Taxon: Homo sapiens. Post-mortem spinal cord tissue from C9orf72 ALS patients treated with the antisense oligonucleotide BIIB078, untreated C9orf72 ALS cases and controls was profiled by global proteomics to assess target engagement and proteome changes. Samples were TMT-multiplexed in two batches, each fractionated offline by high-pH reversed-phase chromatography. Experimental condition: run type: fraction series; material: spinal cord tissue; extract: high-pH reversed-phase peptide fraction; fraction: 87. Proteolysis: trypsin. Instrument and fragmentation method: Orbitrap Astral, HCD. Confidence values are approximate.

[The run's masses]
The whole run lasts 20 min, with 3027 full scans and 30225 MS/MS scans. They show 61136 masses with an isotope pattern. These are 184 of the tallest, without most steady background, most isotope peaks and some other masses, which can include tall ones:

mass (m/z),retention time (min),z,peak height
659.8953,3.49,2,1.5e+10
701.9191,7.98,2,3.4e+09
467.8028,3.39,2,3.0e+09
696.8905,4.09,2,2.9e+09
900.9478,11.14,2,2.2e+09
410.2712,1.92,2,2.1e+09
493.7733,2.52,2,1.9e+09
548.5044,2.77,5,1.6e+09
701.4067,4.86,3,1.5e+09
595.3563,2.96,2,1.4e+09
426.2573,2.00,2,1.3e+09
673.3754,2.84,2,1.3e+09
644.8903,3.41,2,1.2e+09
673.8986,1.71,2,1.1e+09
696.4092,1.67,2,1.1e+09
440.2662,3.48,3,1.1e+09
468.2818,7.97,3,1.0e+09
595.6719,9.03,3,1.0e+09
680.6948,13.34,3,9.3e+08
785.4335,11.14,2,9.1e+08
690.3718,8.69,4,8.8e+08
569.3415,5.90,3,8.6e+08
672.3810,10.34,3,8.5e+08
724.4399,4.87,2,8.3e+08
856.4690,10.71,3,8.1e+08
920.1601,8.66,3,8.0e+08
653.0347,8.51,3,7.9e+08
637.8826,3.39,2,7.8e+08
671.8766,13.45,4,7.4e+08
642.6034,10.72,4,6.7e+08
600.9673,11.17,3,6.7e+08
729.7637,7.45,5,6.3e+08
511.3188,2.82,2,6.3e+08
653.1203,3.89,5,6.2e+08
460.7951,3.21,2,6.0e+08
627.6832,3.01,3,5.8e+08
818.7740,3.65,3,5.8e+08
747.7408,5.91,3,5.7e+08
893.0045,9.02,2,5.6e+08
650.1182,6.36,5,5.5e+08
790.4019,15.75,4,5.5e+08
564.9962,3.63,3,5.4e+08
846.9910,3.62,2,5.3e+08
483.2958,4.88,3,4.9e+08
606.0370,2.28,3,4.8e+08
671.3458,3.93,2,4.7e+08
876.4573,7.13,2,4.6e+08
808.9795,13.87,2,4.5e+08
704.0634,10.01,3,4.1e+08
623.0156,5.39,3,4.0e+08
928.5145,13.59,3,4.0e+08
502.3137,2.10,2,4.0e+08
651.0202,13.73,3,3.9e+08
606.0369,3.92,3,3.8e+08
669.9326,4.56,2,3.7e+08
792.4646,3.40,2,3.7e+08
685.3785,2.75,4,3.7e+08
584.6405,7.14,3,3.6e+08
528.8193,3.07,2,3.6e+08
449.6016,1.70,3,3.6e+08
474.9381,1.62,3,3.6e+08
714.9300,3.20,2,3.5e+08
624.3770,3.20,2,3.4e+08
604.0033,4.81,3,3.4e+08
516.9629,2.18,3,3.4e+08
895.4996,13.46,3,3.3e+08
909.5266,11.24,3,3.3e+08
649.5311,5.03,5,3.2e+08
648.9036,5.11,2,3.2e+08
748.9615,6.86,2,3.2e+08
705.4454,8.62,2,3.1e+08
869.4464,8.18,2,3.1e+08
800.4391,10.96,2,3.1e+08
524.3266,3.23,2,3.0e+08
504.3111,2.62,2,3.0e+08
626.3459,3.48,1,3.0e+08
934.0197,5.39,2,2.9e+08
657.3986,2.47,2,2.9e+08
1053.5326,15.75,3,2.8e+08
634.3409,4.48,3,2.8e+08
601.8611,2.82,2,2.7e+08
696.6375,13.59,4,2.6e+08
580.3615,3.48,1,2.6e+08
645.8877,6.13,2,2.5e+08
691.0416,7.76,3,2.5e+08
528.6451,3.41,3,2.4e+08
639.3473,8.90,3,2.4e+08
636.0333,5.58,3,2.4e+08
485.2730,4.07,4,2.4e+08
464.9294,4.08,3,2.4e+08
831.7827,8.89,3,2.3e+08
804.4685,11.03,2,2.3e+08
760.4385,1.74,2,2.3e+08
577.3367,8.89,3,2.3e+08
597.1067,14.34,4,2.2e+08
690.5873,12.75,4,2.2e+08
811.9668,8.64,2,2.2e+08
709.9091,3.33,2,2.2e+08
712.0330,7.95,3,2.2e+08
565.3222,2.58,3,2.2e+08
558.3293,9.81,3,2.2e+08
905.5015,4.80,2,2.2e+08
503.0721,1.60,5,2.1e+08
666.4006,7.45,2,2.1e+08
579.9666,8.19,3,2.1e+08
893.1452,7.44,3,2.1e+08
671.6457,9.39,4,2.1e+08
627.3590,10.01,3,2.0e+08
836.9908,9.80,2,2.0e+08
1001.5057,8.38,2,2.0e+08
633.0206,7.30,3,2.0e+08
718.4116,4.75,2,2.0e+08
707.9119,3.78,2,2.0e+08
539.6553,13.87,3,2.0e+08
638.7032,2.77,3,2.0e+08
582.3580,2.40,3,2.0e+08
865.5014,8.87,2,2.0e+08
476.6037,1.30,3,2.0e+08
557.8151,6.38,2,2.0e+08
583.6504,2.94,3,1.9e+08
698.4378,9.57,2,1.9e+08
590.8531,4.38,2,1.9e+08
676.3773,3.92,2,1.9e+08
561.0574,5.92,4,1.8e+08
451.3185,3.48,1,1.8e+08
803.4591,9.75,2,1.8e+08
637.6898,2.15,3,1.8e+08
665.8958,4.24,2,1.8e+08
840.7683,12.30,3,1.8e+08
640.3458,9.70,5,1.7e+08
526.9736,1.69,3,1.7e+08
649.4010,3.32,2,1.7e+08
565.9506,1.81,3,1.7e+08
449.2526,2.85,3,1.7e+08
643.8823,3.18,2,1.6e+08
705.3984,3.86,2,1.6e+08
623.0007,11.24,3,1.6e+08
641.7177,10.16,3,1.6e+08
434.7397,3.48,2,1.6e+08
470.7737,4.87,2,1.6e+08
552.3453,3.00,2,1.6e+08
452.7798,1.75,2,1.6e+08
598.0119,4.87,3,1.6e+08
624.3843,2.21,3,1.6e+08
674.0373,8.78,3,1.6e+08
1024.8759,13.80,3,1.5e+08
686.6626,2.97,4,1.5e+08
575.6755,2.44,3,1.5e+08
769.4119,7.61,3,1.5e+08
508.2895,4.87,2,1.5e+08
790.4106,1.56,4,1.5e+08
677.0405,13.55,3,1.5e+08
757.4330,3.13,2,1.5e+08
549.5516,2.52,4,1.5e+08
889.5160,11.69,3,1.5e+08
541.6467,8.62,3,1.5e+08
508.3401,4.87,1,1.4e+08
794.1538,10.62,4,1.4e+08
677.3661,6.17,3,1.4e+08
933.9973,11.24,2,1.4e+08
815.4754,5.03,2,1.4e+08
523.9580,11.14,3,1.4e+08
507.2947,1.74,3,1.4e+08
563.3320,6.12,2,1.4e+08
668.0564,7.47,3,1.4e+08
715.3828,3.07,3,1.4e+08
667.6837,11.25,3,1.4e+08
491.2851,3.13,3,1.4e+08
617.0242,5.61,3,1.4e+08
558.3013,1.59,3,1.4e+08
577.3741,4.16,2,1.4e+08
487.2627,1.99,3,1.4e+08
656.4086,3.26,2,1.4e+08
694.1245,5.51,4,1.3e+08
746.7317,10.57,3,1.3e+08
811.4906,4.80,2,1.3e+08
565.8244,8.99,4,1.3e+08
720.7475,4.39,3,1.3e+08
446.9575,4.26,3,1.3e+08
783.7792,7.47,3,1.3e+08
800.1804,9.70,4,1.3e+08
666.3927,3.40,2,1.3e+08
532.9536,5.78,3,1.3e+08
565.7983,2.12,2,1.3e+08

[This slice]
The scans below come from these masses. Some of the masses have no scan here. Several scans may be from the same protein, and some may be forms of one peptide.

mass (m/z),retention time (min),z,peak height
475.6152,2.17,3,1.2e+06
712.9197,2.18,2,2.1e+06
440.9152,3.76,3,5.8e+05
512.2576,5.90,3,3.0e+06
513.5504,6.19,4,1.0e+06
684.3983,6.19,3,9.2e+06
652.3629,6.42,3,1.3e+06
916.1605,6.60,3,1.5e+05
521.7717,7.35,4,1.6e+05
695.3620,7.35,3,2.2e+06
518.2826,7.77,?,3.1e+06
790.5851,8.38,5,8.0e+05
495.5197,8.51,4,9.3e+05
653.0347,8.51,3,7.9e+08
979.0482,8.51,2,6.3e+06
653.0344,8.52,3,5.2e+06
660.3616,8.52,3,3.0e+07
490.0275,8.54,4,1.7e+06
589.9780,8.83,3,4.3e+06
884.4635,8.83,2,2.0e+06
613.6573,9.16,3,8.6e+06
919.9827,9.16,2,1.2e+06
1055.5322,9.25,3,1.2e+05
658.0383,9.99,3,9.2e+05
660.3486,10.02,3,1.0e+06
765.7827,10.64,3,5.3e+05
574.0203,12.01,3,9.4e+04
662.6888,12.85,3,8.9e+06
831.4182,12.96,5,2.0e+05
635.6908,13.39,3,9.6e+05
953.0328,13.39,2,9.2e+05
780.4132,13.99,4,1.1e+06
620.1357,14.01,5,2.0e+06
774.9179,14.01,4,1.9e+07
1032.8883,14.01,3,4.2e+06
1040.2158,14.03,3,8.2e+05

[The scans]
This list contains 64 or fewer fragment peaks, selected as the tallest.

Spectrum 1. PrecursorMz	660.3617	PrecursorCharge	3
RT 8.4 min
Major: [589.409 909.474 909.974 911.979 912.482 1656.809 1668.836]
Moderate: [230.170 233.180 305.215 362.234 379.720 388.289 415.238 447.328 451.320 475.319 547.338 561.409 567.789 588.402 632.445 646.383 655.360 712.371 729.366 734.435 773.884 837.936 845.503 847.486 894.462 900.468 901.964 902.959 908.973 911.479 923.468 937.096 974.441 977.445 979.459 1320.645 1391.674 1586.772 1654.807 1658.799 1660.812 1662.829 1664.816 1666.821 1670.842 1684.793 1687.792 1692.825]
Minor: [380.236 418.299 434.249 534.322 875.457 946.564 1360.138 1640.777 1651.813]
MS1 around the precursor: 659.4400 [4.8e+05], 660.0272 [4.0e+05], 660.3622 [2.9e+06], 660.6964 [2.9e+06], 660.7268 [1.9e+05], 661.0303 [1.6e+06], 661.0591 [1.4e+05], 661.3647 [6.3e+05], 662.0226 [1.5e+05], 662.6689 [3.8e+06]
Likeliest peptide: [TMTpro]-GILAADESVGSMAK[TMTpro] with a sodium ion in place of a proton (+21.982 Da) (unlocalised) - outside chance
Source protein: Fructose-bisphosphate aldolase C (ALDOC, P09972), if the peptide is right
Peak labels:
m/z 305.215: whole tag
m/z 362.234: b1
m/z 447.328: a2
m/z 451.320: y1
m/z 475.319: b2
m/z 567.789: y8^2
m/z 588.402: b3
m/z 845.503: b6
m/z 1320.645: y10
m/z 1391.674: y11

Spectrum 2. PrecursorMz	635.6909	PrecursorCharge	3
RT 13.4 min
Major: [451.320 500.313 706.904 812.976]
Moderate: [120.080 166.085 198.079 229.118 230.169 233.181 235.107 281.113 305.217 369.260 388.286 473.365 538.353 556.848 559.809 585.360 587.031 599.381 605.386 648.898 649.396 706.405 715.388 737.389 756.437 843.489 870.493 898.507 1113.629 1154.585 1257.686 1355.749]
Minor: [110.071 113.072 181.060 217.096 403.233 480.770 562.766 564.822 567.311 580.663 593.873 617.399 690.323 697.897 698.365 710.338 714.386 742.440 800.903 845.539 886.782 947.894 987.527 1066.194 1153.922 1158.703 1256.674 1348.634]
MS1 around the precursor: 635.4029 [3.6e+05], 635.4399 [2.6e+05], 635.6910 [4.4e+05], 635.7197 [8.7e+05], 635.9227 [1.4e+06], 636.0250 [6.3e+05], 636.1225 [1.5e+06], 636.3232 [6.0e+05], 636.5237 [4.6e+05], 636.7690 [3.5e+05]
Likeliest peptide: [TMTpro]-K[TMTpro]FDLGQDVIDF - secure
Source protein: Rab GDP dissociation inhibitor alpha (GDI1, P31150) (or a close relative)
Peak labels:
m/z 120.080: immonium F
m/z 166.085: y1
m/z 281.113: y2
m/z 369.260: b1^2
m/z 500.313: b3^2
m/z 556.848: b4^2
m/z 585.360: b5^2
m/z 649.396: b6^2
m/z 697.897: b7-18^2
m/z 706.904: b7^2
m/z 756.437: b8^2
m/z 812.976: b9^2
m/z 870.493: b10^2

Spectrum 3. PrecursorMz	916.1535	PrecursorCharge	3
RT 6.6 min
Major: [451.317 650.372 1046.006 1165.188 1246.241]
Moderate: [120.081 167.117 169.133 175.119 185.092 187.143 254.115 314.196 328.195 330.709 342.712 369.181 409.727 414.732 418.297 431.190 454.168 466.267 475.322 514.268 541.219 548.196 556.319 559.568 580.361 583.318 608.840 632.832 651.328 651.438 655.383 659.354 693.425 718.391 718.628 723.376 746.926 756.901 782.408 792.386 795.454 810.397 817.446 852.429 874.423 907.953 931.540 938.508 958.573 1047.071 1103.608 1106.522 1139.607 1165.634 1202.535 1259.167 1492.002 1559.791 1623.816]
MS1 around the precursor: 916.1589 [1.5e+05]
Likeliest peptide: [TMTpro]-HNVYIN[Deamidated]GITYTPVSSTNEK[TMTpro] - favoured
Source protein: Alpha-2-macroglobulin (A2M, P01023), if the peptide is right
Peak labels:
m/z 328.195: b3^2
m/z 409.727: b4^2
m/z 451.317: y1
m/z 466.267: b5^2
m/z 556.319: b2
m/z 580.361: y2
m/z 583.318: y8^2
m/z 608.840: b8^2
m/z 655.383: b3
m/z 659.354: b9^2
m/z 756.901: y11-18^2
m/z 782.408: b11-18^2
m/z 795.454: y4
m/z 931.540: b5
m/z 1165.634: y8

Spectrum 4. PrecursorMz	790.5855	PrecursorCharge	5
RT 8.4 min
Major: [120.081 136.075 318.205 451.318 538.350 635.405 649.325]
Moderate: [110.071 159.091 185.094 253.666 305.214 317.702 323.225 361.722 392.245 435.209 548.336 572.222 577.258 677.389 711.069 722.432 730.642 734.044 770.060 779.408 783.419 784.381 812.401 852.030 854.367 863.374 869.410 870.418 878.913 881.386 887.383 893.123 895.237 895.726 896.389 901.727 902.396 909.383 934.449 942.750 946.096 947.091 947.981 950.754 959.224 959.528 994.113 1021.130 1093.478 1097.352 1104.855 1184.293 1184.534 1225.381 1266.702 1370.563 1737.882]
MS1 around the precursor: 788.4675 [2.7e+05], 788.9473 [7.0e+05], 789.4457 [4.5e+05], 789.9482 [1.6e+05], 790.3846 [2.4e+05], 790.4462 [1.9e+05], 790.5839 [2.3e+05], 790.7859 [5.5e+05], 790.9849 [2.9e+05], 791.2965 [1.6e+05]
Likeliest peptide: [TMTpro]-SPC[Carbamidomethyl]YGYQWVSEEHEEAHHTAYLVFSPSK[TMTpro] at M+2 - probable
Source protein: Alpha-2-macroglobulin (A2M, P01023)
Peak labels:
m/z 110.071: immonium H
m/z 120.081: immonium F
m/z 136.075: immonium Y
m/z 159.091: immonium W
m/z 305.214: whole tag
m/z 318.205: y3^2
m/z 361.722: y4^2
m/z 392.245: b1
m/z 451.318: y1
m/z 538.350: y2
m/z 635.405: y3
m/z 649.325: b3
m/z 722.432: y4
m/z 812.401: b4
m/z 869.410: b5
m/z 870.418: b5 iso1
m/z 901.727: b20^3
m/z 1093.478: b15^2
m/z 1104.855: b25^3

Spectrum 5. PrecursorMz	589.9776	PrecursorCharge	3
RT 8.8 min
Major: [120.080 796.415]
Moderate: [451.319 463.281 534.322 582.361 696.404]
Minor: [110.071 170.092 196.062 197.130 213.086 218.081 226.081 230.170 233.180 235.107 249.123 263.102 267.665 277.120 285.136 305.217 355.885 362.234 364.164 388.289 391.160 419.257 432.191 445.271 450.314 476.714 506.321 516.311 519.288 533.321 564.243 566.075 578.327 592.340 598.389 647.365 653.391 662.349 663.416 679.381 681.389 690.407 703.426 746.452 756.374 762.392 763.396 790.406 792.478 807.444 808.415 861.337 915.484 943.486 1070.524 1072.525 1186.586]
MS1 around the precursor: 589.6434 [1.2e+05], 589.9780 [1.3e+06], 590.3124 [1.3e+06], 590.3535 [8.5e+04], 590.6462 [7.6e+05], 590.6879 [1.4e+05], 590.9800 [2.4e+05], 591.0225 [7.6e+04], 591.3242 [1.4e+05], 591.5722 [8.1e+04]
Likeliest peptide: [TMTpro]-GTAFDFENMK[TMTpro] - secure
Source protein: Rab GDP dissociation inhibitor alpha (GDI1, P31150)
Peak labels:
m/z 120.080: immonium F
m/z 235.107: int. FD-28
m/z 249.123: int. FE-28
m/z 263.102: int. FD
m/z 277.120: int. FE
m/z 305.217: whole tag
m/z 362.234: b1
m/z 391.160: int. FEN
m/z 445.271: b2-18
m/z 451.319: y1
m/z 463.281: b2
m/z 506.321: a3
m/z 516.311: b3-18
m/z 534.322: b3
m/z 582.361: y2
m/z 653.391: a4
m/z 679.381: y3-17
m/z 681.389: b4
m/z 696.404: y3
m/z 796.415: b5
m/z 807.444: y4-18
m/z 808.415: y4-17
m/z 915.484: a6
m/z 943.486: b6
m/z 1070.524: y6-17
m/z 1072.525: b7

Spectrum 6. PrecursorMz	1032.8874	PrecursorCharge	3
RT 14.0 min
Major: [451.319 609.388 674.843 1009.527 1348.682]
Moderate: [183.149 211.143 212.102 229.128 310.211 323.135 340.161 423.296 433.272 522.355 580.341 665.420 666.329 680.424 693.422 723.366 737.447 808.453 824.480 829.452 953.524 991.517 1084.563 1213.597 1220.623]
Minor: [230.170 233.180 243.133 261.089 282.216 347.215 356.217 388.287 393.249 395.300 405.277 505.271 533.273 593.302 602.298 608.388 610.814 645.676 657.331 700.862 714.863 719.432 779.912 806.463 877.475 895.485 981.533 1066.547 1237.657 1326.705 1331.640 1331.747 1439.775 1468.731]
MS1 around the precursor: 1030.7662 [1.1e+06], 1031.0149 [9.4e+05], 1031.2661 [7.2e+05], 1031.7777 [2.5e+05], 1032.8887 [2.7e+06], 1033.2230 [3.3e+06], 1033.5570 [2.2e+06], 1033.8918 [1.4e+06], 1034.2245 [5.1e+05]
Likeliest peptide: [TMTpro]-QFIDSNPNQPLVILEMESGASAK[TMTpro] - secure
Source protein: Alanine--tRNA ligase, cytoplasmic (AARS1, P49588)
Peak labels:
m/z 183.149: int. PL-28
m/z 211.143: int. PL
m/z 212.102: int. NP
m/z 243.133: int. LE
m/z 261.089: int. EM
m/z 310.211: int. PLV
m/z 340.161: int. PNQ
m/z 356.217: int. ILE
m/z 405.277: a1
m/z 423.296: int. PLVI
m/z 433.272: b1
m/z 451.319: y1
m/z 522.355: y2
m/z 580.341: b2
m/z 609.388: y3
m/z 665.420: int. PLVILE
m/z 680.424: y4
m/z 693.422: b3
m/z 719.432: y5-18
m/z 737.447: y5
m/z 806.463: y6-18
m/z 808.453: b4
m/z 824.480: y6
m/z 877.475: b5-18
m/z 895.485: b5
m/z 953.524: y7
m/z 981.533: a6
m/z 991.517: b6-18
m/z 1009.527: b6
m/z 1066.547: y8-18
m/z 1084.563: y8
m/z 1213.597: y9
m/z 1220.623: b8
m/z 1348.682: b9
m/z 1439.775: y11

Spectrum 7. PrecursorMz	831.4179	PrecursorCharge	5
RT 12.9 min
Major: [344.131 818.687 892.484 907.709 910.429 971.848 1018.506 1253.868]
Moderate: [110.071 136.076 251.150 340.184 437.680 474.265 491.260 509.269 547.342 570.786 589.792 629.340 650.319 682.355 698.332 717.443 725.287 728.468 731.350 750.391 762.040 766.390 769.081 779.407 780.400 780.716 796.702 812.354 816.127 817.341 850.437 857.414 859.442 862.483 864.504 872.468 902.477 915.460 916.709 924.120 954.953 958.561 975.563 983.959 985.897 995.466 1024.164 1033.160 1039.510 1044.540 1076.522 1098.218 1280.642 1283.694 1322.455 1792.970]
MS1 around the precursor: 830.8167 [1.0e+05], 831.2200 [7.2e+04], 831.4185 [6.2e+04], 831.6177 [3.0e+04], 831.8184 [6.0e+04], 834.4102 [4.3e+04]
Likeliest peptide: [TMTpro]-ELLDSLPMDAYTHGC[Carbamidomethyl]ILHPELTVDSM[Oxidation]IPAYATTR at M+2 - outside chance or [TMTpro]-ELLDSLPM[Oxidation]DAYTHGC[Carbamidomethyl]ILHPELTVDSMIPAYATTR at M+2 - outside chance
Localization is not certain.
Source protein: Ganglioside-induced differentiation-associated protein 1 (GDAP1, Q8TB36), if the peptide is right
Peak labels, assuming the first:
m/z 110.071: immonium H
m/z 136.076: immonium Y
m/z 547.342: b2
m/z 682.355: y6
m/z 779.407: y7
m/z 862.483: b5
m/z 892.484: y8
m/z 915.460: b14-18^2
m/z 975.563: b6
m/z 995.466: b15-18^2
m/z 1039.510: y9

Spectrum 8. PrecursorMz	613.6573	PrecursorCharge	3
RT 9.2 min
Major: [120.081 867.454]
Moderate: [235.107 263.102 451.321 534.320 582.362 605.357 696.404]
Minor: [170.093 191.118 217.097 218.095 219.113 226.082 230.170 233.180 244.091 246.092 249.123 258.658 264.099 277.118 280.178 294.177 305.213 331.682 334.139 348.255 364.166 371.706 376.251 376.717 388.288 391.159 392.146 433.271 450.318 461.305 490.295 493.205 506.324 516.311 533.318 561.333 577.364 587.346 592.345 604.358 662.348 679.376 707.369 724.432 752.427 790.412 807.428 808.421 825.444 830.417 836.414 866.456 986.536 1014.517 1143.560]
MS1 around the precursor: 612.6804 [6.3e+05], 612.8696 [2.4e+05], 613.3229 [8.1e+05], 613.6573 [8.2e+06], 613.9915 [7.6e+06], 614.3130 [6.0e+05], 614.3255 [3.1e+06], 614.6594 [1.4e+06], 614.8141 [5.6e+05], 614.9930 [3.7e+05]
Against scan 5, this peptide measures about 71.04 Da heavier. Shared peaks include scan 5's y1, y2 and y3. Moved by the same mass: scan 5's b1 to 433.271 (b2 here), b2 to 534.320 (b3 here), b3 to 605.357 (b4 here), b4 to 752.427 (b5 here), b5 to 867.454 (b6 here).
Likeliest peptide: [TMTpro]-AGTAFDFENMK[TMTpro] - secure
Source protein: Rab GDP dissociation inhibitor alpha (GDI1, P31150)
Peak labels:
m/z 120.081: immonium F
m/z 191.118: int. AF-28
m/z 218.095: int. NM-28
m/z 219.113: int. AF
m/z 226.082: int. EN-18
m/z 235.107: int. FD-28
m/z 244.091: int. EN
m/z 246.092: int. NM
m/z 249.123: int. FE-28
m/z 263.102: int. FD
m/z 277.118: int. FE
m/z 305.213: whole tag
m/z 334.139: int. AFD
m/z 348.255: a1
m/z 376.251: b1
m/z 391.159: int. FEN
m/z 392.146: int. DFE
m/z 433.271: b2
m/z 451.321: y1
m/z 506.324: a3
m/z 516.311: b3-18
m/z 534.320: b3
m/z 577.364: a4
m/z 582.362: y2
m/z 587.346: b4-18
m/z 605.357: b4
m/z 679.376: y3-17
m/z 696.404: y3
m/z 724.432: a5
m/z 752.427: b5
m/z 807.428: y4-18
m/z 808.421: y4-17
m/z 825.444: y4
m/z 867.454: b6
m/z 1014.517: b7
m/z 1143.560: b8

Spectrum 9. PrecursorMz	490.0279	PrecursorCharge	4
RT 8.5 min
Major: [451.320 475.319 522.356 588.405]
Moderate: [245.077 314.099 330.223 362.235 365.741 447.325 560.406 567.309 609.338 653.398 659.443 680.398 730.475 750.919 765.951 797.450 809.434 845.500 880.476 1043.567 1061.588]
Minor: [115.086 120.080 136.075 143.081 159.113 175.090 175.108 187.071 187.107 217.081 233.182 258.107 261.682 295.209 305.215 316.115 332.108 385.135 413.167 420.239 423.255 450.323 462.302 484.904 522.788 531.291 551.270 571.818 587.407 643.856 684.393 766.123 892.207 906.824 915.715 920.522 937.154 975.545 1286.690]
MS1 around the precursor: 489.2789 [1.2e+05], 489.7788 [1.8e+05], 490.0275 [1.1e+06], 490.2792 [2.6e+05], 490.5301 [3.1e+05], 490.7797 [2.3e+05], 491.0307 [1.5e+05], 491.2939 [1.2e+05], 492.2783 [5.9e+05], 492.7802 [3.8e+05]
Likeliest peptide: [TMTpro]-GILAADESVGSMAK[TMTpro] - secure
Source protein: Fructose-bisphosphate aldolase C (ALDOC, P09972)
Peak labels:
m/z 115.086: int. AA-28
m/z 143.081: int. AA
m/z 159.113: int. SV-28
m/z 187.071: int. AD
m/z 187.107: int. SV
m/z 217.081: int. ES
m/z 245.077: int. DE
m/z 258.107: int. AAD
m/z 261.682: y2^2
m/z 305.215: whole tag
m/z 314.099: int. DES-18
m/z 316.115: int. ADE
m/z 332.108: int. DES
m/z 362.235: b1
m/z 447.325: a2
m/z 451.320: y1
m/z 475.319: b2
m/z 522.356: y2
m/z 560.406: a3
m/z 588.405: b3
m/z 653.398: y3
m/z 659.443: b4
m/z 730.475: b5
m/z 797.450: y5
m/z 845.500: b6
m/z 1043.567: b8-18
m/z 1061.588: b8
m/z 1286.690: b11-18

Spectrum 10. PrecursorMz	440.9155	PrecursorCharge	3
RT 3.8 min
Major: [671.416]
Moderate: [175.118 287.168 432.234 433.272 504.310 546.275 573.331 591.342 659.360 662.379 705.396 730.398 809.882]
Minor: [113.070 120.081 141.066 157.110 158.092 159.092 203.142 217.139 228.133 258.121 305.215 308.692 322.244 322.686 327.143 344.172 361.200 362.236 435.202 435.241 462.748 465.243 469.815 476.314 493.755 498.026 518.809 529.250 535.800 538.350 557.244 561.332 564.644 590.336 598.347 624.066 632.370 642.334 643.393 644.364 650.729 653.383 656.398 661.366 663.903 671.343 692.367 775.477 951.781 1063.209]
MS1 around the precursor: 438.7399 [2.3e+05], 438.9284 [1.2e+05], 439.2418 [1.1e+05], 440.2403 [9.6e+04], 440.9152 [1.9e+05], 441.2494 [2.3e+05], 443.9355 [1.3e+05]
Likeliest peptide: [TMTpro]-QASALNAWR - secure
Source protein: Fructose-bisphosphate aldolase C (ALDOC, P09972)
Peak labels:
m/z 158.092: y1-17
m/z 159.092: immonium W
m/z 175.118: y1
m/z 228.133: int. LN
m/z 258.121: int. AW
m/z 305.215: whole tag
m/z 344.172: y2-17
m/z 361.200: y2
m/z 432.234: y3
m/z 433.272: b1
m/z 435.241: prec-17^3
m/z 476.314: a2
m/z 504.310: b2
m/z 529.250: y4-17
m/z 546.275: y4
m/z 573.331: b3-18
m/z 591.342: b3
m/z 642.334: y5-17
m/z 644.364: b4-18
m/z 659.360: y5
m/z 662.379: b4
m/z 730.398: y6

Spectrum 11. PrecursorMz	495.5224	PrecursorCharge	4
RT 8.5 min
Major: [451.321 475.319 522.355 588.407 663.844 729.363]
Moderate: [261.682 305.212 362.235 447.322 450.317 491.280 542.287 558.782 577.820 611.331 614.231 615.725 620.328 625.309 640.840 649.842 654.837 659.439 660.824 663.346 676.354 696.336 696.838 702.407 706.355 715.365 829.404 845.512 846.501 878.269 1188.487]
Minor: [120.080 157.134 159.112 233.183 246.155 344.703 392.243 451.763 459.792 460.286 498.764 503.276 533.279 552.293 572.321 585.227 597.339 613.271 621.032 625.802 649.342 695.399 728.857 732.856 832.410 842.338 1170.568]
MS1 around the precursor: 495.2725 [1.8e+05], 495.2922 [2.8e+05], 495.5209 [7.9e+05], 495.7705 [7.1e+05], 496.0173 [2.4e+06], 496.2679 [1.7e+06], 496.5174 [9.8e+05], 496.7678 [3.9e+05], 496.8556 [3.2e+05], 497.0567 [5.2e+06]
Relative to scan 9, the neutral mass is about 21.98 Da heavier. Recurring here: that scan's b1, b2, b3, b4, b6, y1, y2 and y2^2.
Likeliest peptide: [TMTpro]-GILAADESVGSMAK[TMTpro] + a sodium ion in place of a proton (+21.982 Da) (site open) - probable
Source protein: Fructose-bisphosphate aldolase C (ALDOC, P09972)
Peak labels:
m/z 261.682: y2^2
m/z 305.212: whole tag
m/z 362.235: b1
m/z 447.322: a2
m/z 451.321: y1
m/z 475.319: b2
m/z 522.355: y2
m/z 558.782: y8-18^2
m/z 588.407: b3
m/z 625.309: y9^2
m/z 659.439: b4
m/z 660.824: y10^2
m/z 696.336: y11^2
m/z 696.838: y11^2 iso1
m/z 845.512: b6

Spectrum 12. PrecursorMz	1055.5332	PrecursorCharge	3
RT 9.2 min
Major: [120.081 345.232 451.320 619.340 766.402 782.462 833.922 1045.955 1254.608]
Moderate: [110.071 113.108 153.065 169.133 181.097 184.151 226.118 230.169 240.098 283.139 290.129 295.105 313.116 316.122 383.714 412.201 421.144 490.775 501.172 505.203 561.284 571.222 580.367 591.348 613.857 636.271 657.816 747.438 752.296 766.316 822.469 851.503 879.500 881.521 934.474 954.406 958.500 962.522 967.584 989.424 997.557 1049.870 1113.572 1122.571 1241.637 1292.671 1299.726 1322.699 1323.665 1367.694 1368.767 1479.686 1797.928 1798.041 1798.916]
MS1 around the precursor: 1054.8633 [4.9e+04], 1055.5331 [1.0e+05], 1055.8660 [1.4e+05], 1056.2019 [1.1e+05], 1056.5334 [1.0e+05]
Likeliest peptide: [TMTpro]-NAEFLTC[Carbamidomethyl]NIPTSNASNNMVTTEK[TMTpro] - probable
Source protein: Double-stranded RNA-specific adenosine deaminase (ADAR, P55265)
Peak labels:
m/z 120.081: immonium F
m/z 451.320: y1
m/z 580.367: y2
m/z 591.348: a3
m/z 619.340: b3
m/z 766.402: b4
m/z 782.462: y4
m/z 879.500: b5
m/z 881.521: y5
m/z 962.522: b6-18
m/z 1049.870: prec-17^3
m/z 1122.571: b7-18
m/z 1254.608: b8
m/z 1367.694: b9
m/z 1797.928: y14

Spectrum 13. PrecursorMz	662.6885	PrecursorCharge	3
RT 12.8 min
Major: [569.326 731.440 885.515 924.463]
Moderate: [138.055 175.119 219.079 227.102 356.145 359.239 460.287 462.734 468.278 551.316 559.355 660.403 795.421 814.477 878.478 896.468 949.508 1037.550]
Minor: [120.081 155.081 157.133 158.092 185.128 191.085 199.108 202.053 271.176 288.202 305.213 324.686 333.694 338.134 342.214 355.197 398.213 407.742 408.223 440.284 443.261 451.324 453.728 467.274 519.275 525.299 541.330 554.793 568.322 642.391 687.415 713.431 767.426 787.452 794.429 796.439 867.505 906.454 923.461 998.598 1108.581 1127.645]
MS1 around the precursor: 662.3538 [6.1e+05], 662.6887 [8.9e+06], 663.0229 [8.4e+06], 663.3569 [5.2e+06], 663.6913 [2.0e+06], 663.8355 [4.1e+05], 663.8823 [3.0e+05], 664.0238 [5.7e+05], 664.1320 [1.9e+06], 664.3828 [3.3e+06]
Likeliest peptide: [TMTpro]-YTPEEIAM[Oxidation]ATVTALR - secure
Source protein: Fructose-bisphosphate aldolase C (ALDOC, P09972)
Peak labels:
m/z 157.133: int. IA-28
m/z 158.092: y1-17
m/z 175.119: y1
m/z 185.128: int. IA
m/z 191.085: int. AM[Oxidation]-28
m/z 199.108: int. TP
m/z 219.079: int. AM[Oxidation]
m/z 227.102: int. PE
m/z 271.176: y2-17
m/z 288.202: y2
m/z 305.213: whole tag
m/z 338.134: int. PEE-18
m/z 342.214: y3-17
m/z 356.145: int. PEE
m/z 359.239: y3
m/z 440.284: a1
m/z 443.261: y4-17
m/z 460.287: y4
m/z 468.278: b1
m/z 541.330: a2
m/z 551.316: b2-18
m/z 559.355: y5
m/z 569.326: b2
m/z 642.391: y6-18
m/z 660.403: y6
m/z 713.431: y7-18
m/z 731.440: y7
m/z 767.426: a4
m/z 795.421: b4
m/z 814.477: y8-64
m/z 878.478: y8
m/z 885.515: y9-64
m/z 896.468: a5
m/z 906.454: b5-18
m/z 924.463: b5
m/z 949.508: y9
m/z 998.598: y10-64
m/z 1037.550: b6
m/z 1108.581: b7
m/z 1127.645: y11-64

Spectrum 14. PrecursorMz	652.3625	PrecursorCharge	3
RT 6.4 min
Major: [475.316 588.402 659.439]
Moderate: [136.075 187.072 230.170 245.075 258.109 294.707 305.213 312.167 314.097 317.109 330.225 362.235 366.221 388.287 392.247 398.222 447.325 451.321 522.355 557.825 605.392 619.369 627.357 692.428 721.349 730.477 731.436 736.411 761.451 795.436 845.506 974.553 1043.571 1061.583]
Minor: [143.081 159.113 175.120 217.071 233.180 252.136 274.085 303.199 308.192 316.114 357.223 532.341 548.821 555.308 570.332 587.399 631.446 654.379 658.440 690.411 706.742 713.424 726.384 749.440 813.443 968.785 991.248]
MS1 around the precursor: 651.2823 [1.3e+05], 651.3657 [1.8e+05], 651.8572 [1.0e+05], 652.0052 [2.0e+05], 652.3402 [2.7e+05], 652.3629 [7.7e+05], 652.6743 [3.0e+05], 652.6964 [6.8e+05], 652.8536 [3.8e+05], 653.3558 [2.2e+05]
Compared with scan 9, this peptide measures about 2.02 Da lighter. Recurring here: scan 9's b2, b3, b4, b5, b6, b8, y1 and y2. Shifted by that mass: that scan's y5 to 795.436.
Likeliest peptide: [TMTpro]-GILAADESVGS[Dehydrated]M[Oxidation]AK[TMTpro] - favoured or [TMTpro]-GILAADES[Dehydrated]VGSM[Oxidation]AK[TMTpro] - outside chance
Localization is not certain.
Source protein: Fructose-bisphosphate aldolase C (ALDOC, P09972)
Peak labels, assuming the first:
m/z 143.081: int. AA
m/z 187.072: int. AD
m/z 245.075: int. DE
m/z 258.109: int. AAD
m/z 274.085: int. GS[Dehydrated]M[Oxidation]
m/z 305.213: whole tag
m/z 316.114: int. ADE
m/z 362.235: b1
m/z 366.221: y5-64^2
m/z 398.222: y5^2
m/z 447.325: a2
m/z 451.321: y1
m/z 475.316: b2
m/z 522.355: y2
m/z 588.402: b3
m/z 605.392: y3-64
m/z 631.446: a4
m/z 659.439: b4
m/z 730.477: b5
m/z 731.436: y5-64
m/z 795.436: y5
m/z 845.506: b6
m/z 974.553: b7
m/z 1043.571: b8-18
m/z 1061.583: b8

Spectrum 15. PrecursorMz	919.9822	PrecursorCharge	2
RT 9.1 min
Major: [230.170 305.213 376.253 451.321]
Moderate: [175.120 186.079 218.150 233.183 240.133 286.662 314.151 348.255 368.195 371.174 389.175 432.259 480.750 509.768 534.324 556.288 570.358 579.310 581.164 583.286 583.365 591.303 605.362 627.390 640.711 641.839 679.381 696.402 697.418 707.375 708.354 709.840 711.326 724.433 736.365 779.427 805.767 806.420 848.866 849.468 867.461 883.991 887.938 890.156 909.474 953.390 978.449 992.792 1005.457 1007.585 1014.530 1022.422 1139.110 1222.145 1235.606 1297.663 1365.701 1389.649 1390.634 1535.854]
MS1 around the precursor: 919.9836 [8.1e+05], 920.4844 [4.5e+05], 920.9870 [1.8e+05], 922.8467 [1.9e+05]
Same neutral mass as scan 8, in a different charge state and at about the same time. Recurring here: scan 8's b1, b3, b4, b6, b7, y1 and y3.
Likeliest peptide: [TMTpro]-AGTAFDFENMK[TMTpro] - secure
Source protein: Rab GDP dissociation inhibitor alpha (GDI1, P31150)
Peak labels:
m/z 348.255: a1
m/z 376.253: b1
m/z 451.321: y1
m/z 534.324: b3
m/z 605.362: b4
m/z 679.381: y3-17
m/z 696.402: y3
m/z 867.461: b6
m/z 1014.530: b7

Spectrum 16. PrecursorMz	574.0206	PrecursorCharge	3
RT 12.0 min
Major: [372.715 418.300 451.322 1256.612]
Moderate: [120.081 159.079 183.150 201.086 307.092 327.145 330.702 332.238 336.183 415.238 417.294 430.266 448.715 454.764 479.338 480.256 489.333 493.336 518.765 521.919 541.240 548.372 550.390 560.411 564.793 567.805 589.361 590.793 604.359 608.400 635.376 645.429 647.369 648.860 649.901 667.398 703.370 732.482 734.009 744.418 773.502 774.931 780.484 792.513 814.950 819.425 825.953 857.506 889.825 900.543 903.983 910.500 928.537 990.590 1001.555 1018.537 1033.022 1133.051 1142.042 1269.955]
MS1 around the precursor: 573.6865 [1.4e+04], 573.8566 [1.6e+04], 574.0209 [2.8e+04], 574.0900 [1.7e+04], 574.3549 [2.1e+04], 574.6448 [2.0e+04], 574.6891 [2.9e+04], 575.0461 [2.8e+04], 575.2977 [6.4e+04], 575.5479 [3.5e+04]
Likeliest peptide: [TMTpro]-VQDPLAELVK[TMTpro] - secure
Source protein: S1 RNA-binding domain-containing protein 1 (SRBD1, Q8N5C6)
Peak labels:
m/z 332.238: y3^2
m/z 451.322: y1
m/z 550.390: y2
m/z 647.369: b3
m/z 744.418: b4
m/z 792.513: y4
m/z 857.506: b5
m/z 900.543: a6
m/z 928.537: b6

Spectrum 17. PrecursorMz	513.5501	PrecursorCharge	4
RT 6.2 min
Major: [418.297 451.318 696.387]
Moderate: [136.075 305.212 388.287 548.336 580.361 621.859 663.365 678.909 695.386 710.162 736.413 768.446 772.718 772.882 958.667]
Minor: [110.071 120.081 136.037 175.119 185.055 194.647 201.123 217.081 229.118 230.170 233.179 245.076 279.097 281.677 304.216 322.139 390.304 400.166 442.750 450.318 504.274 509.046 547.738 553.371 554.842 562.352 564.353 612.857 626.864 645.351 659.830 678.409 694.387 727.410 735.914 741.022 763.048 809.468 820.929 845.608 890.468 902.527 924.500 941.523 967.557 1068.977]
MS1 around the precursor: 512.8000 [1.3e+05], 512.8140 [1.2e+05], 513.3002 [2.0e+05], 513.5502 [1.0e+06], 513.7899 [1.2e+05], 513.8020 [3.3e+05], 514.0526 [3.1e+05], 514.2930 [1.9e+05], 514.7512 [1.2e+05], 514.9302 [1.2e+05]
Likeliest peptide: [TMTpro]-LYDLDK[TMTpro]DEK[TMTpro] - secure
Source protein: Calcineurin B homologous protein 1 (CHP1, Q99653)
Peak labels:
m/z 136.075: immonium Y
m/z 201.123: int. DL-28
m/z 217.081: int. DE-28
m/z 229.118: int. DL
m/z 245.076: int. DE
m/z 279.097: int. YD
m/z 281.677: y2-18^2
m/z 305.212: whole tag
m/z 390.304: a1
m/z 418.297: b1
m/z 451.318: y1
m/z 509.046: prec-18^4
m/z 548.336: int. DK[TMTpro]
m/z 553.371: a2
m/z 562.352: y2-18
m/z 564.353: y4^2
m/z 580.361: y2
m/z 612.857: y5-18^2
m/z 621.859: y5^2
m/z 663.365: int. DK[TMTpro]D
m/z 678.409: y6^2
m/z 678.909: b6^2
m/z 695.386: y3
m/z 696.387: b3
m/z 727.410: b7-18^2
m/z 735.914: y7^2
m/z 736.413: b7^2
m/z 809.468: b4
m/z 924.500: b5

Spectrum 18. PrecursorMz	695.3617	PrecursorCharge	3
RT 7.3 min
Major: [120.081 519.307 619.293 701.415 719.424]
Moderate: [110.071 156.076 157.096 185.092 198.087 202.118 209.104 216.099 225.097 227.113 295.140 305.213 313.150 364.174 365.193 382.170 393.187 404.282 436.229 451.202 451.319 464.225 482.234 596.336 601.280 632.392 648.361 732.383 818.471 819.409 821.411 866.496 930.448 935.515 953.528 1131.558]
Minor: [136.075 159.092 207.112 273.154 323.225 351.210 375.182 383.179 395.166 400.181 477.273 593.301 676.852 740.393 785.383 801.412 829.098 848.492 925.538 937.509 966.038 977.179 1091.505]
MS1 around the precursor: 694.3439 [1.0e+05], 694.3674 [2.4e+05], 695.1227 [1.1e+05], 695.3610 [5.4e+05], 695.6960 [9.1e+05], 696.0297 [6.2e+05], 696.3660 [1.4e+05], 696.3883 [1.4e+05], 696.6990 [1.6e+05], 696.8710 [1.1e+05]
Likeliest peptide: [TMTpro]-VDLSFSPSQSLPASHAH - secure
Source protein: Alpha-2-macroglobulin (A2M, P01023)
Peak labels:
m/z 110.071: immonium H
m/z 120.081: immonium F
m/z 156.076: y1
m/z 157.096: int. SP-28
m/z 185.092: int. SP
m/z 198.087: int. SQ-18
m/z 209.104: y2-18
m/z 216.099: int. SQ
m/z 225.097: int. SH
m/z 227.113: y2
m/z 295.140: int. PSQ-18
m/z 305.213: whole tag
m/z 313.150: int. PSQ
m/z 364.174: y3
m/z 393.187: int. PASH
m/z 400.181: int. SPSQ
m/z 404.282: b1
m/z 451.202: y4
m/z 464.225: int. PASHA
m/z 519.307: b2
m/z 601.280: y6-18
m/z 619.293: y6
m/z 632.392: b3
m/z 701.415: b4-18
m/z 719.424: b4
m/z 732.383: y7
m/z 819.409: y8
m/z 848.492: b5-18
m/z 866.496: b5
m/z 930.448: y9-17
m/z 935.515: b6-18
m/z 953.528: b6
m/z 1131.558: y11

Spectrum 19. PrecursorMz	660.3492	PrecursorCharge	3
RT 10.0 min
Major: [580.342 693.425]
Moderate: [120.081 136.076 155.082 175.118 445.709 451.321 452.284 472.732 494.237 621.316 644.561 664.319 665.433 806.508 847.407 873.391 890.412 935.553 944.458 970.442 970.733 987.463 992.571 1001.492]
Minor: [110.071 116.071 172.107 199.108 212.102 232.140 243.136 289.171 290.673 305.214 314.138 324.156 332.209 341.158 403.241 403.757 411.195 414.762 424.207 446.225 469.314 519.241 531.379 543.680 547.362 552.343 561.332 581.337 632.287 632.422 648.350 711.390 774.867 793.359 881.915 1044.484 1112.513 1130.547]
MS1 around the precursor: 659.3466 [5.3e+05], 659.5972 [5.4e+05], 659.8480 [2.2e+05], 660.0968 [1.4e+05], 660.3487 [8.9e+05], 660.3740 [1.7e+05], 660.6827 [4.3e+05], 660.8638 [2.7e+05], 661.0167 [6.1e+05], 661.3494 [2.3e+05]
Likeliest peptide: [TMTpro]-FQLLEGPPESMGR[Deamidated]GR - probable
Source protein: Rab GDP dissociation inhibitor alpha (GDI1, P31150)
Peak labels:
m/z 120.081: immonium F
m/z 155.082: int. GP
m/z 175.118: y1
m/z 232.140: y2
m/z 243.136: int. LE
m/z 305.214: whole tag
m/z 324.156: int. PPE
m/z 445.709: y8^2
m/z 452.284: b1
m/z 494.237: y9^2
m/z 552.343: a2
m/z 580.342: b2
m/z 664.319: y6
m/z 665.433: a3
m/z 693.425: b3
m/z 793.359: y7
m/z 806.508: b4
m/z 873.391: y8-17
m/z 890.412: y8
m/z 935.553: b5
m/z 970.442: y9-17
m/z 987.463: y9
m/z 992.571: b6
m/z 1044.484: y10

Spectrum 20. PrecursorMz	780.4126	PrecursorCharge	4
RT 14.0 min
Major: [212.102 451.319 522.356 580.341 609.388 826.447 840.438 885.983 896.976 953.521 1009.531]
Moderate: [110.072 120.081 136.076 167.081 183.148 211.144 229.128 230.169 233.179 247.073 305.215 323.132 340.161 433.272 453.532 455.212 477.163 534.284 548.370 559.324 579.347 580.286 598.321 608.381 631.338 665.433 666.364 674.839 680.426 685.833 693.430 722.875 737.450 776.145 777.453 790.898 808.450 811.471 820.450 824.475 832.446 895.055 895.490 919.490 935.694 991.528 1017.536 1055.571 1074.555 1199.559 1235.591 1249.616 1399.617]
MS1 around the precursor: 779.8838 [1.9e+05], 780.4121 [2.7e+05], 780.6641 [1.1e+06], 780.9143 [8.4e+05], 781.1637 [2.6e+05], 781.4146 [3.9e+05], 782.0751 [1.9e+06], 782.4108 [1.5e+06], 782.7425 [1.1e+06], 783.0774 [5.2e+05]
Compared with scan 6, this peptide measures about 21.98 Da heavier. Shared peaks include scan 6's b6, y1, y2, y3, y4, y5, y6 and y7. Shifted by that mass: scan 6's y9 to 1235.591.
Likeliest peptide: [TMTpro]-QFIDSNPNQPLVILEMESGASAK[TMTpro] with a sodium ion in place of a proton (+21.982 Da); the site is not settled - probable
Source protein: Alanine--tRNA ligase, cytoplasmic (AARS1, P49588)
Peak labels:
m/z 120.081: immonium F
m/z 183.148: int. PL-28
m/z 211.144: int. PL
m/z 212.102: int. NP
m/z 305.215: whole tag
m/z 340.161: int. PNQ
m/z 433.272: b1
m/z 451.319: y1
m/z 522.356: y2
m/z 580.341: b2
m/z 609.388: y3
m/z 665.433: a3
m/z 674.839: y10^2
m/z 680.426: y4
m/z 693.430: b3
m/z 722.875: y11-17^2
m/z 737.450: y5
m/z 808.450: b4
m/z 824.475: y6
m/z 885.983: y14^2
m/z 895.490: b5
m/z 953.521: y7
m/z 991.528: b6-18
m/z 1009.531: b6
m/z 1055.571: y17^2
m/z 1235.591: y9

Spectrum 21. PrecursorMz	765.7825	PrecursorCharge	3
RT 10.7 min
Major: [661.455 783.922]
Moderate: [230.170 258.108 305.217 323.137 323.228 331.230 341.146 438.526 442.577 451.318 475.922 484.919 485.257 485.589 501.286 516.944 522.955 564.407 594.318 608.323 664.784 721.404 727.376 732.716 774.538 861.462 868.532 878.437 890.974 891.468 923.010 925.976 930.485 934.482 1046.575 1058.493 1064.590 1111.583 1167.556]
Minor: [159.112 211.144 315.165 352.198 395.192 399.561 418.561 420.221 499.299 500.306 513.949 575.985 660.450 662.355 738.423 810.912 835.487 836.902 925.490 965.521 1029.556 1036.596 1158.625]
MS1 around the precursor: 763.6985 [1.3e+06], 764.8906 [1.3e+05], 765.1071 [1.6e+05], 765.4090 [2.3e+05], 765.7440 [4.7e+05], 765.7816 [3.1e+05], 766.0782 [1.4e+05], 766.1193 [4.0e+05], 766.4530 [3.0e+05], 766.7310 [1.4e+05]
Likeliest peptide: [TMTpro]-ESSIR[Deamidated]SVQETVLPIK[TMTpro] - probable
Source protein: Methyl-CpG-binding protein 2 (MECP2, P51608)
Peak labels:
m/z 315.165: int. SVQ
m/z 331.230: y3^2
m/z 451.318: y1
m/z 564.407: y2
m/z 608.323: b3
m/z 661.455: y3
m/z 721.404: b4
m/z 774.538: y4
m/z 861.462: b5-17
m/z 923.010: b14^2
m/z 965.521: b6
m/z 1036.596: a7
m/z 1046.575: b7-18
m/z 1064.590: b7

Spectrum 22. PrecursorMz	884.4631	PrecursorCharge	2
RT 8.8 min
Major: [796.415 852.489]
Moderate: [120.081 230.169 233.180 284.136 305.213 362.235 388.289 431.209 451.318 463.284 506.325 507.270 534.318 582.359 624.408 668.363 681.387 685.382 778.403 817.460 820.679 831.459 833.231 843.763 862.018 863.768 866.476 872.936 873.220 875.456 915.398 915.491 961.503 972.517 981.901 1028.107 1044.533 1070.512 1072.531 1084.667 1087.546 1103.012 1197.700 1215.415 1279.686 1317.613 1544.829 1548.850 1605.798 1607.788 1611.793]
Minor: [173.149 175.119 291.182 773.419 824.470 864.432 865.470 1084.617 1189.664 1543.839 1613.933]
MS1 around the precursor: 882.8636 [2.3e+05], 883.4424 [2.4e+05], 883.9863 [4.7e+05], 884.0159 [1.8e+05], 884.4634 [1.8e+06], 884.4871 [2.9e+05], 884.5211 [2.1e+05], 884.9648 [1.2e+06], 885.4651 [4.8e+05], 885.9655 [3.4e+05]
The same neutral mass as scan 5, at another charge and at about the same time. The peaks in common include scan 5's b1, b2, b3, b4, b5, b7, y1 and y2.
Likeliest peptide: [TMTpro]-GTAFDFENMK[TMTpro] - secure
Source protein: Rab GDP dissociation inhibitor alpha (GDI1, P31150)
Peak labels:
m/z 120.081: immonium F
m/z 305.213: whole tag
m/z 362.235: b1
m/z 451.318: y1
m/z 463.284: b2
m/z 506.325: a3
m/z 534.318: b3
m/z 582.359: y2
m/z 681.387: b4
m/z 778.403: b5-18
m/z 796.415: b5
m/z 875.456: prec-18^2
m/z 972.517: y5
m/z 1044.533: a7
m/z 1070.512: y6-17
m/z 1072.531: b7
m/z 1087.546: y6
m/z 1317.613: b9

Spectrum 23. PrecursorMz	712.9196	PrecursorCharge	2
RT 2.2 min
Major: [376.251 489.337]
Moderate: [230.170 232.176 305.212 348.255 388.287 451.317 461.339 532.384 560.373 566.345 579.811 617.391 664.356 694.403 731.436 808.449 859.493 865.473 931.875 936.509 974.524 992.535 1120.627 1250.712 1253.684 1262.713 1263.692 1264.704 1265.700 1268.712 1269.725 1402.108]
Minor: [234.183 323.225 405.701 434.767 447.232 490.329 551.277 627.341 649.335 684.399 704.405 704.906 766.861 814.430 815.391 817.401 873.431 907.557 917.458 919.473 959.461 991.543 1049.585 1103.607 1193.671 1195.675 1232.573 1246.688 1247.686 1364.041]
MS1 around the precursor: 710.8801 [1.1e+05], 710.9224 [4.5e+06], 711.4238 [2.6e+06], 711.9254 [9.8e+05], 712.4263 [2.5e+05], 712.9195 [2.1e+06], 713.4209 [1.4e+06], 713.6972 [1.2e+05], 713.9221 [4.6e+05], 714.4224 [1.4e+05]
Likeliest peptide: [TMTpro]-ALAGNQDK[TMTpro] - secure
Source protein: Alpha-2-macroglobulin (A2M, P01023)
Peak labels:
m/z 305.212: whole tag
m/z 348.255: a1
m/z 376.251: b1
m/z 451.317: y1
m/z 461.339: a2
m/z 489.337: b2
m/z 532.384: a3
m/z 560.373: b3
m/z 566.345: y2
m/z 617.391: b4
m/z 694.403: y3
m/z 704.405: prec-17^2
m/z 704.906: prec-17^2 iso1
m/z 731.436: b5
m/z 808.449: y4
m/z 859.493: b6
m/z 865.473: y5
m/z 919.473: y6-17
m/z 936.509: y6
m/z 974.524: b7
m/z 1049.585: y7

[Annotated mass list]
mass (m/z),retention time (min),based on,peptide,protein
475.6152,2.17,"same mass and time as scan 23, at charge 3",[TMTpro]-ALAGNQDK[TMTpro],A2M
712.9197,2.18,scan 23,[TMTpro]-ALAGNQDK[TMTpro],A2M
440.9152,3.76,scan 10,[TMTpro]-QASALNAWR,ALDOC
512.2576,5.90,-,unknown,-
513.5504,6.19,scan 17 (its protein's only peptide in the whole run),[TMTpro]-LYDLDK[TMTpro]DEK[TMTpro],CHP1 (rests on one peptide)
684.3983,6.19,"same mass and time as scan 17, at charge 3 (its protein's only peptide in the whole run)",[TMTpro]-LYDLDK[TMTpro]DEK[TMTpro],CHP1 (rests on one peptide)
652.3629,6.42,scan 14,[TMTpro]-GILAADESVGS[Dehydrated]M[Oxidation]AK[TMTpro] (site uncertain),ALDOC
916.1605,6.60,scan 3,[TMTpro]-HNVYIN[Deamidated]GITYTPVSSTNEK[TMTpro] (uncertain),"A2M, if the peptide is right"
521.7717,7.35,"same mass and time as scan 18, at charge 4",[TMTpro]-VDLSFSPSQSLPASHAH,A2M
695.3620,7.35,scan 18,[TMTpro]-VDLSFSPSQSLPASHAH,A2M
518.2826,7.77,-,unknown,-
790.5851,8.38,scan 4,[TMTpro]-SPC[Carbamidomethyl]YGYQWVSEEHEEAHHTAYLVFSPSK[TMTpro] at M+2,A2M
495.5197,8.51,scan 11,"[TMTpro]-GILAADESVGSMAK[TMTpro] plus a sodium ion in place of a proton (+21.982 Da), site not determined",ALDOC
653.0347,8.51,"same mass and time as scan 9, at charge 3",[TMTpro]-GILAADESVGSMAK[TMTpro],ALDOC
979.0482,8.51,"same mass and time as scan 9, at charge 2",[TMTpro]-GILAADESVGSMAK[TMTpro],ALDOC
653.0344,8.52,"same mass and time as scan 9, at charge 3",[TMTpro]-GILAADESVGSMAK[TMTpro],ALDOC
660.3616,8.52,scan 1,[TMTpro]-GILAADESVGSMAK[TMTpro] with a sodium ion in place of a proton (+21.982 Da) (unlocalised) (only a guess),"ALDOC, if the peptide is right"
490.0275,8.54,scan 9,[TMTpro]-GILAADESVGSMAK[TMTpro],ALDOC
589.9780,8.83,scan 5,[TMTpro]-GTAFDFENMK[TMTpro],GDI1
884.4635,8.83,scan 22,[TMTpro]-GTAFDFENMK[TMTpro],GDI1
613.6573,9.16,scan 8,[TMTpro]-AGTAFDFENMK[TMTpro],GDI1
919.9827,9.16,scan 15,[TMTpro]-AGTAFDFENMK[TMTpro],GDI1
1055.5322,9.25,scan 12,[TMTpro]-NAEFLTC[Carbamidomethyl]NIPTSNASNNMVTTEK[TMTpro],ADAR
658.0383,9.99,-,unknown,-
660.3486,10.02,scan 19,[TMTpro]-FQLLEGPPESMGR[Deamidated]GR,GDI1
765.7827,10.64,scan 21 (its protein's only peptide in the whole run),[TMTpro]-ESSIR[Deamidated]SVQETVLPIK[TMTpro],MECP2 (rests on one peptide)
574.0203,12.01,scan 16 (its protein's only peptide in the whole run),[TMTpro]-VQDPLAELVK[TMTpro],SRBD1 (rests on one peptide)
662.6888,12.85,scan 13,[TMTpro]-YTPEEIAM[Oxidation]ATVTALR,ALDOC
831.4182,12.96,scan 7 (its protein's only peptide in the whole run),[TMTpro]-ELLDSLPMDAYTHGC[Carbamidomethyl]ILHPELTVDSM[Oxidation]IPAYATTR at M+2 (only a guess),"GDAP1, if the peptide is right (rests on one peptide)"
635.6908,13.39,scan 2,[TMTpro]-K[TMTpro]FDLGQDVIDF,GDI1 (or a close relative)
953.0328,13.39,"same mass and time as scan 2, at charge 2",[TMTpro]-K[TMTpro]FDLGQDVIDF,GDI1 (or a close relative)
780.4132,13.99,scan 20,"[TMTpro]-QFIDSNPNQPLVILEMESGASAK[TMTpro], carrying a sodium ion in place of a proton (+21.982 Da) at an undetermined site",AARS1
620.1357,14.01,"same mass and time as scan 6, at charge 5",[TMTpro]-QFIDSNPNQPLVILEMESGASAK[TMTpro],AARS1
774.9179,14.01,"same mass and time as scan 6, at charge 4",[TMTpro]-QFIDSNPNQPLVILEMESGASAK[TMTpro],AARS1
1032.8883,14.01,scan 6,[TMTpro]-QFIDSNPNQPLVILEMESGASAK[TMTpro],AARS1
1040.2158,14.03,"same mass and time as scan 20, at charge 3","[TMTpro]-QFIDSNPNQPLVILEMESGASAK[TMTpro], carrying a sodium ion in place of a proton (+21.982 Da) at an undetermined site",AARS1

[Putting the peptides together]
- Scans 2, 5, 8, 15, 19 and 22: 4 peptides of Rab GDP dissociation inhibitor alpha (GDI1, P31150). These scans cover residues 56-70, 174-184 and 425-435 of its 447 residues. 1 of the peptides could also come from a close relative.
- Scans 4, 18 and 23: 3 peptides of Alpha-2-macroglobulin (A2M, P01023). These scans cover residues 429-456, 568-584 and 1155-1162 of its 1474 residues. Scan 3 may belong here too.
- Scans 9, 10, 11, 13 and 14: 3 peptides of Fructose-bisphosphate aldolase C (ALDOC, P09972). These scans cover residues 29-42, 244-258 and 307-315 of its 364 residues. Scan 1 may belong here too.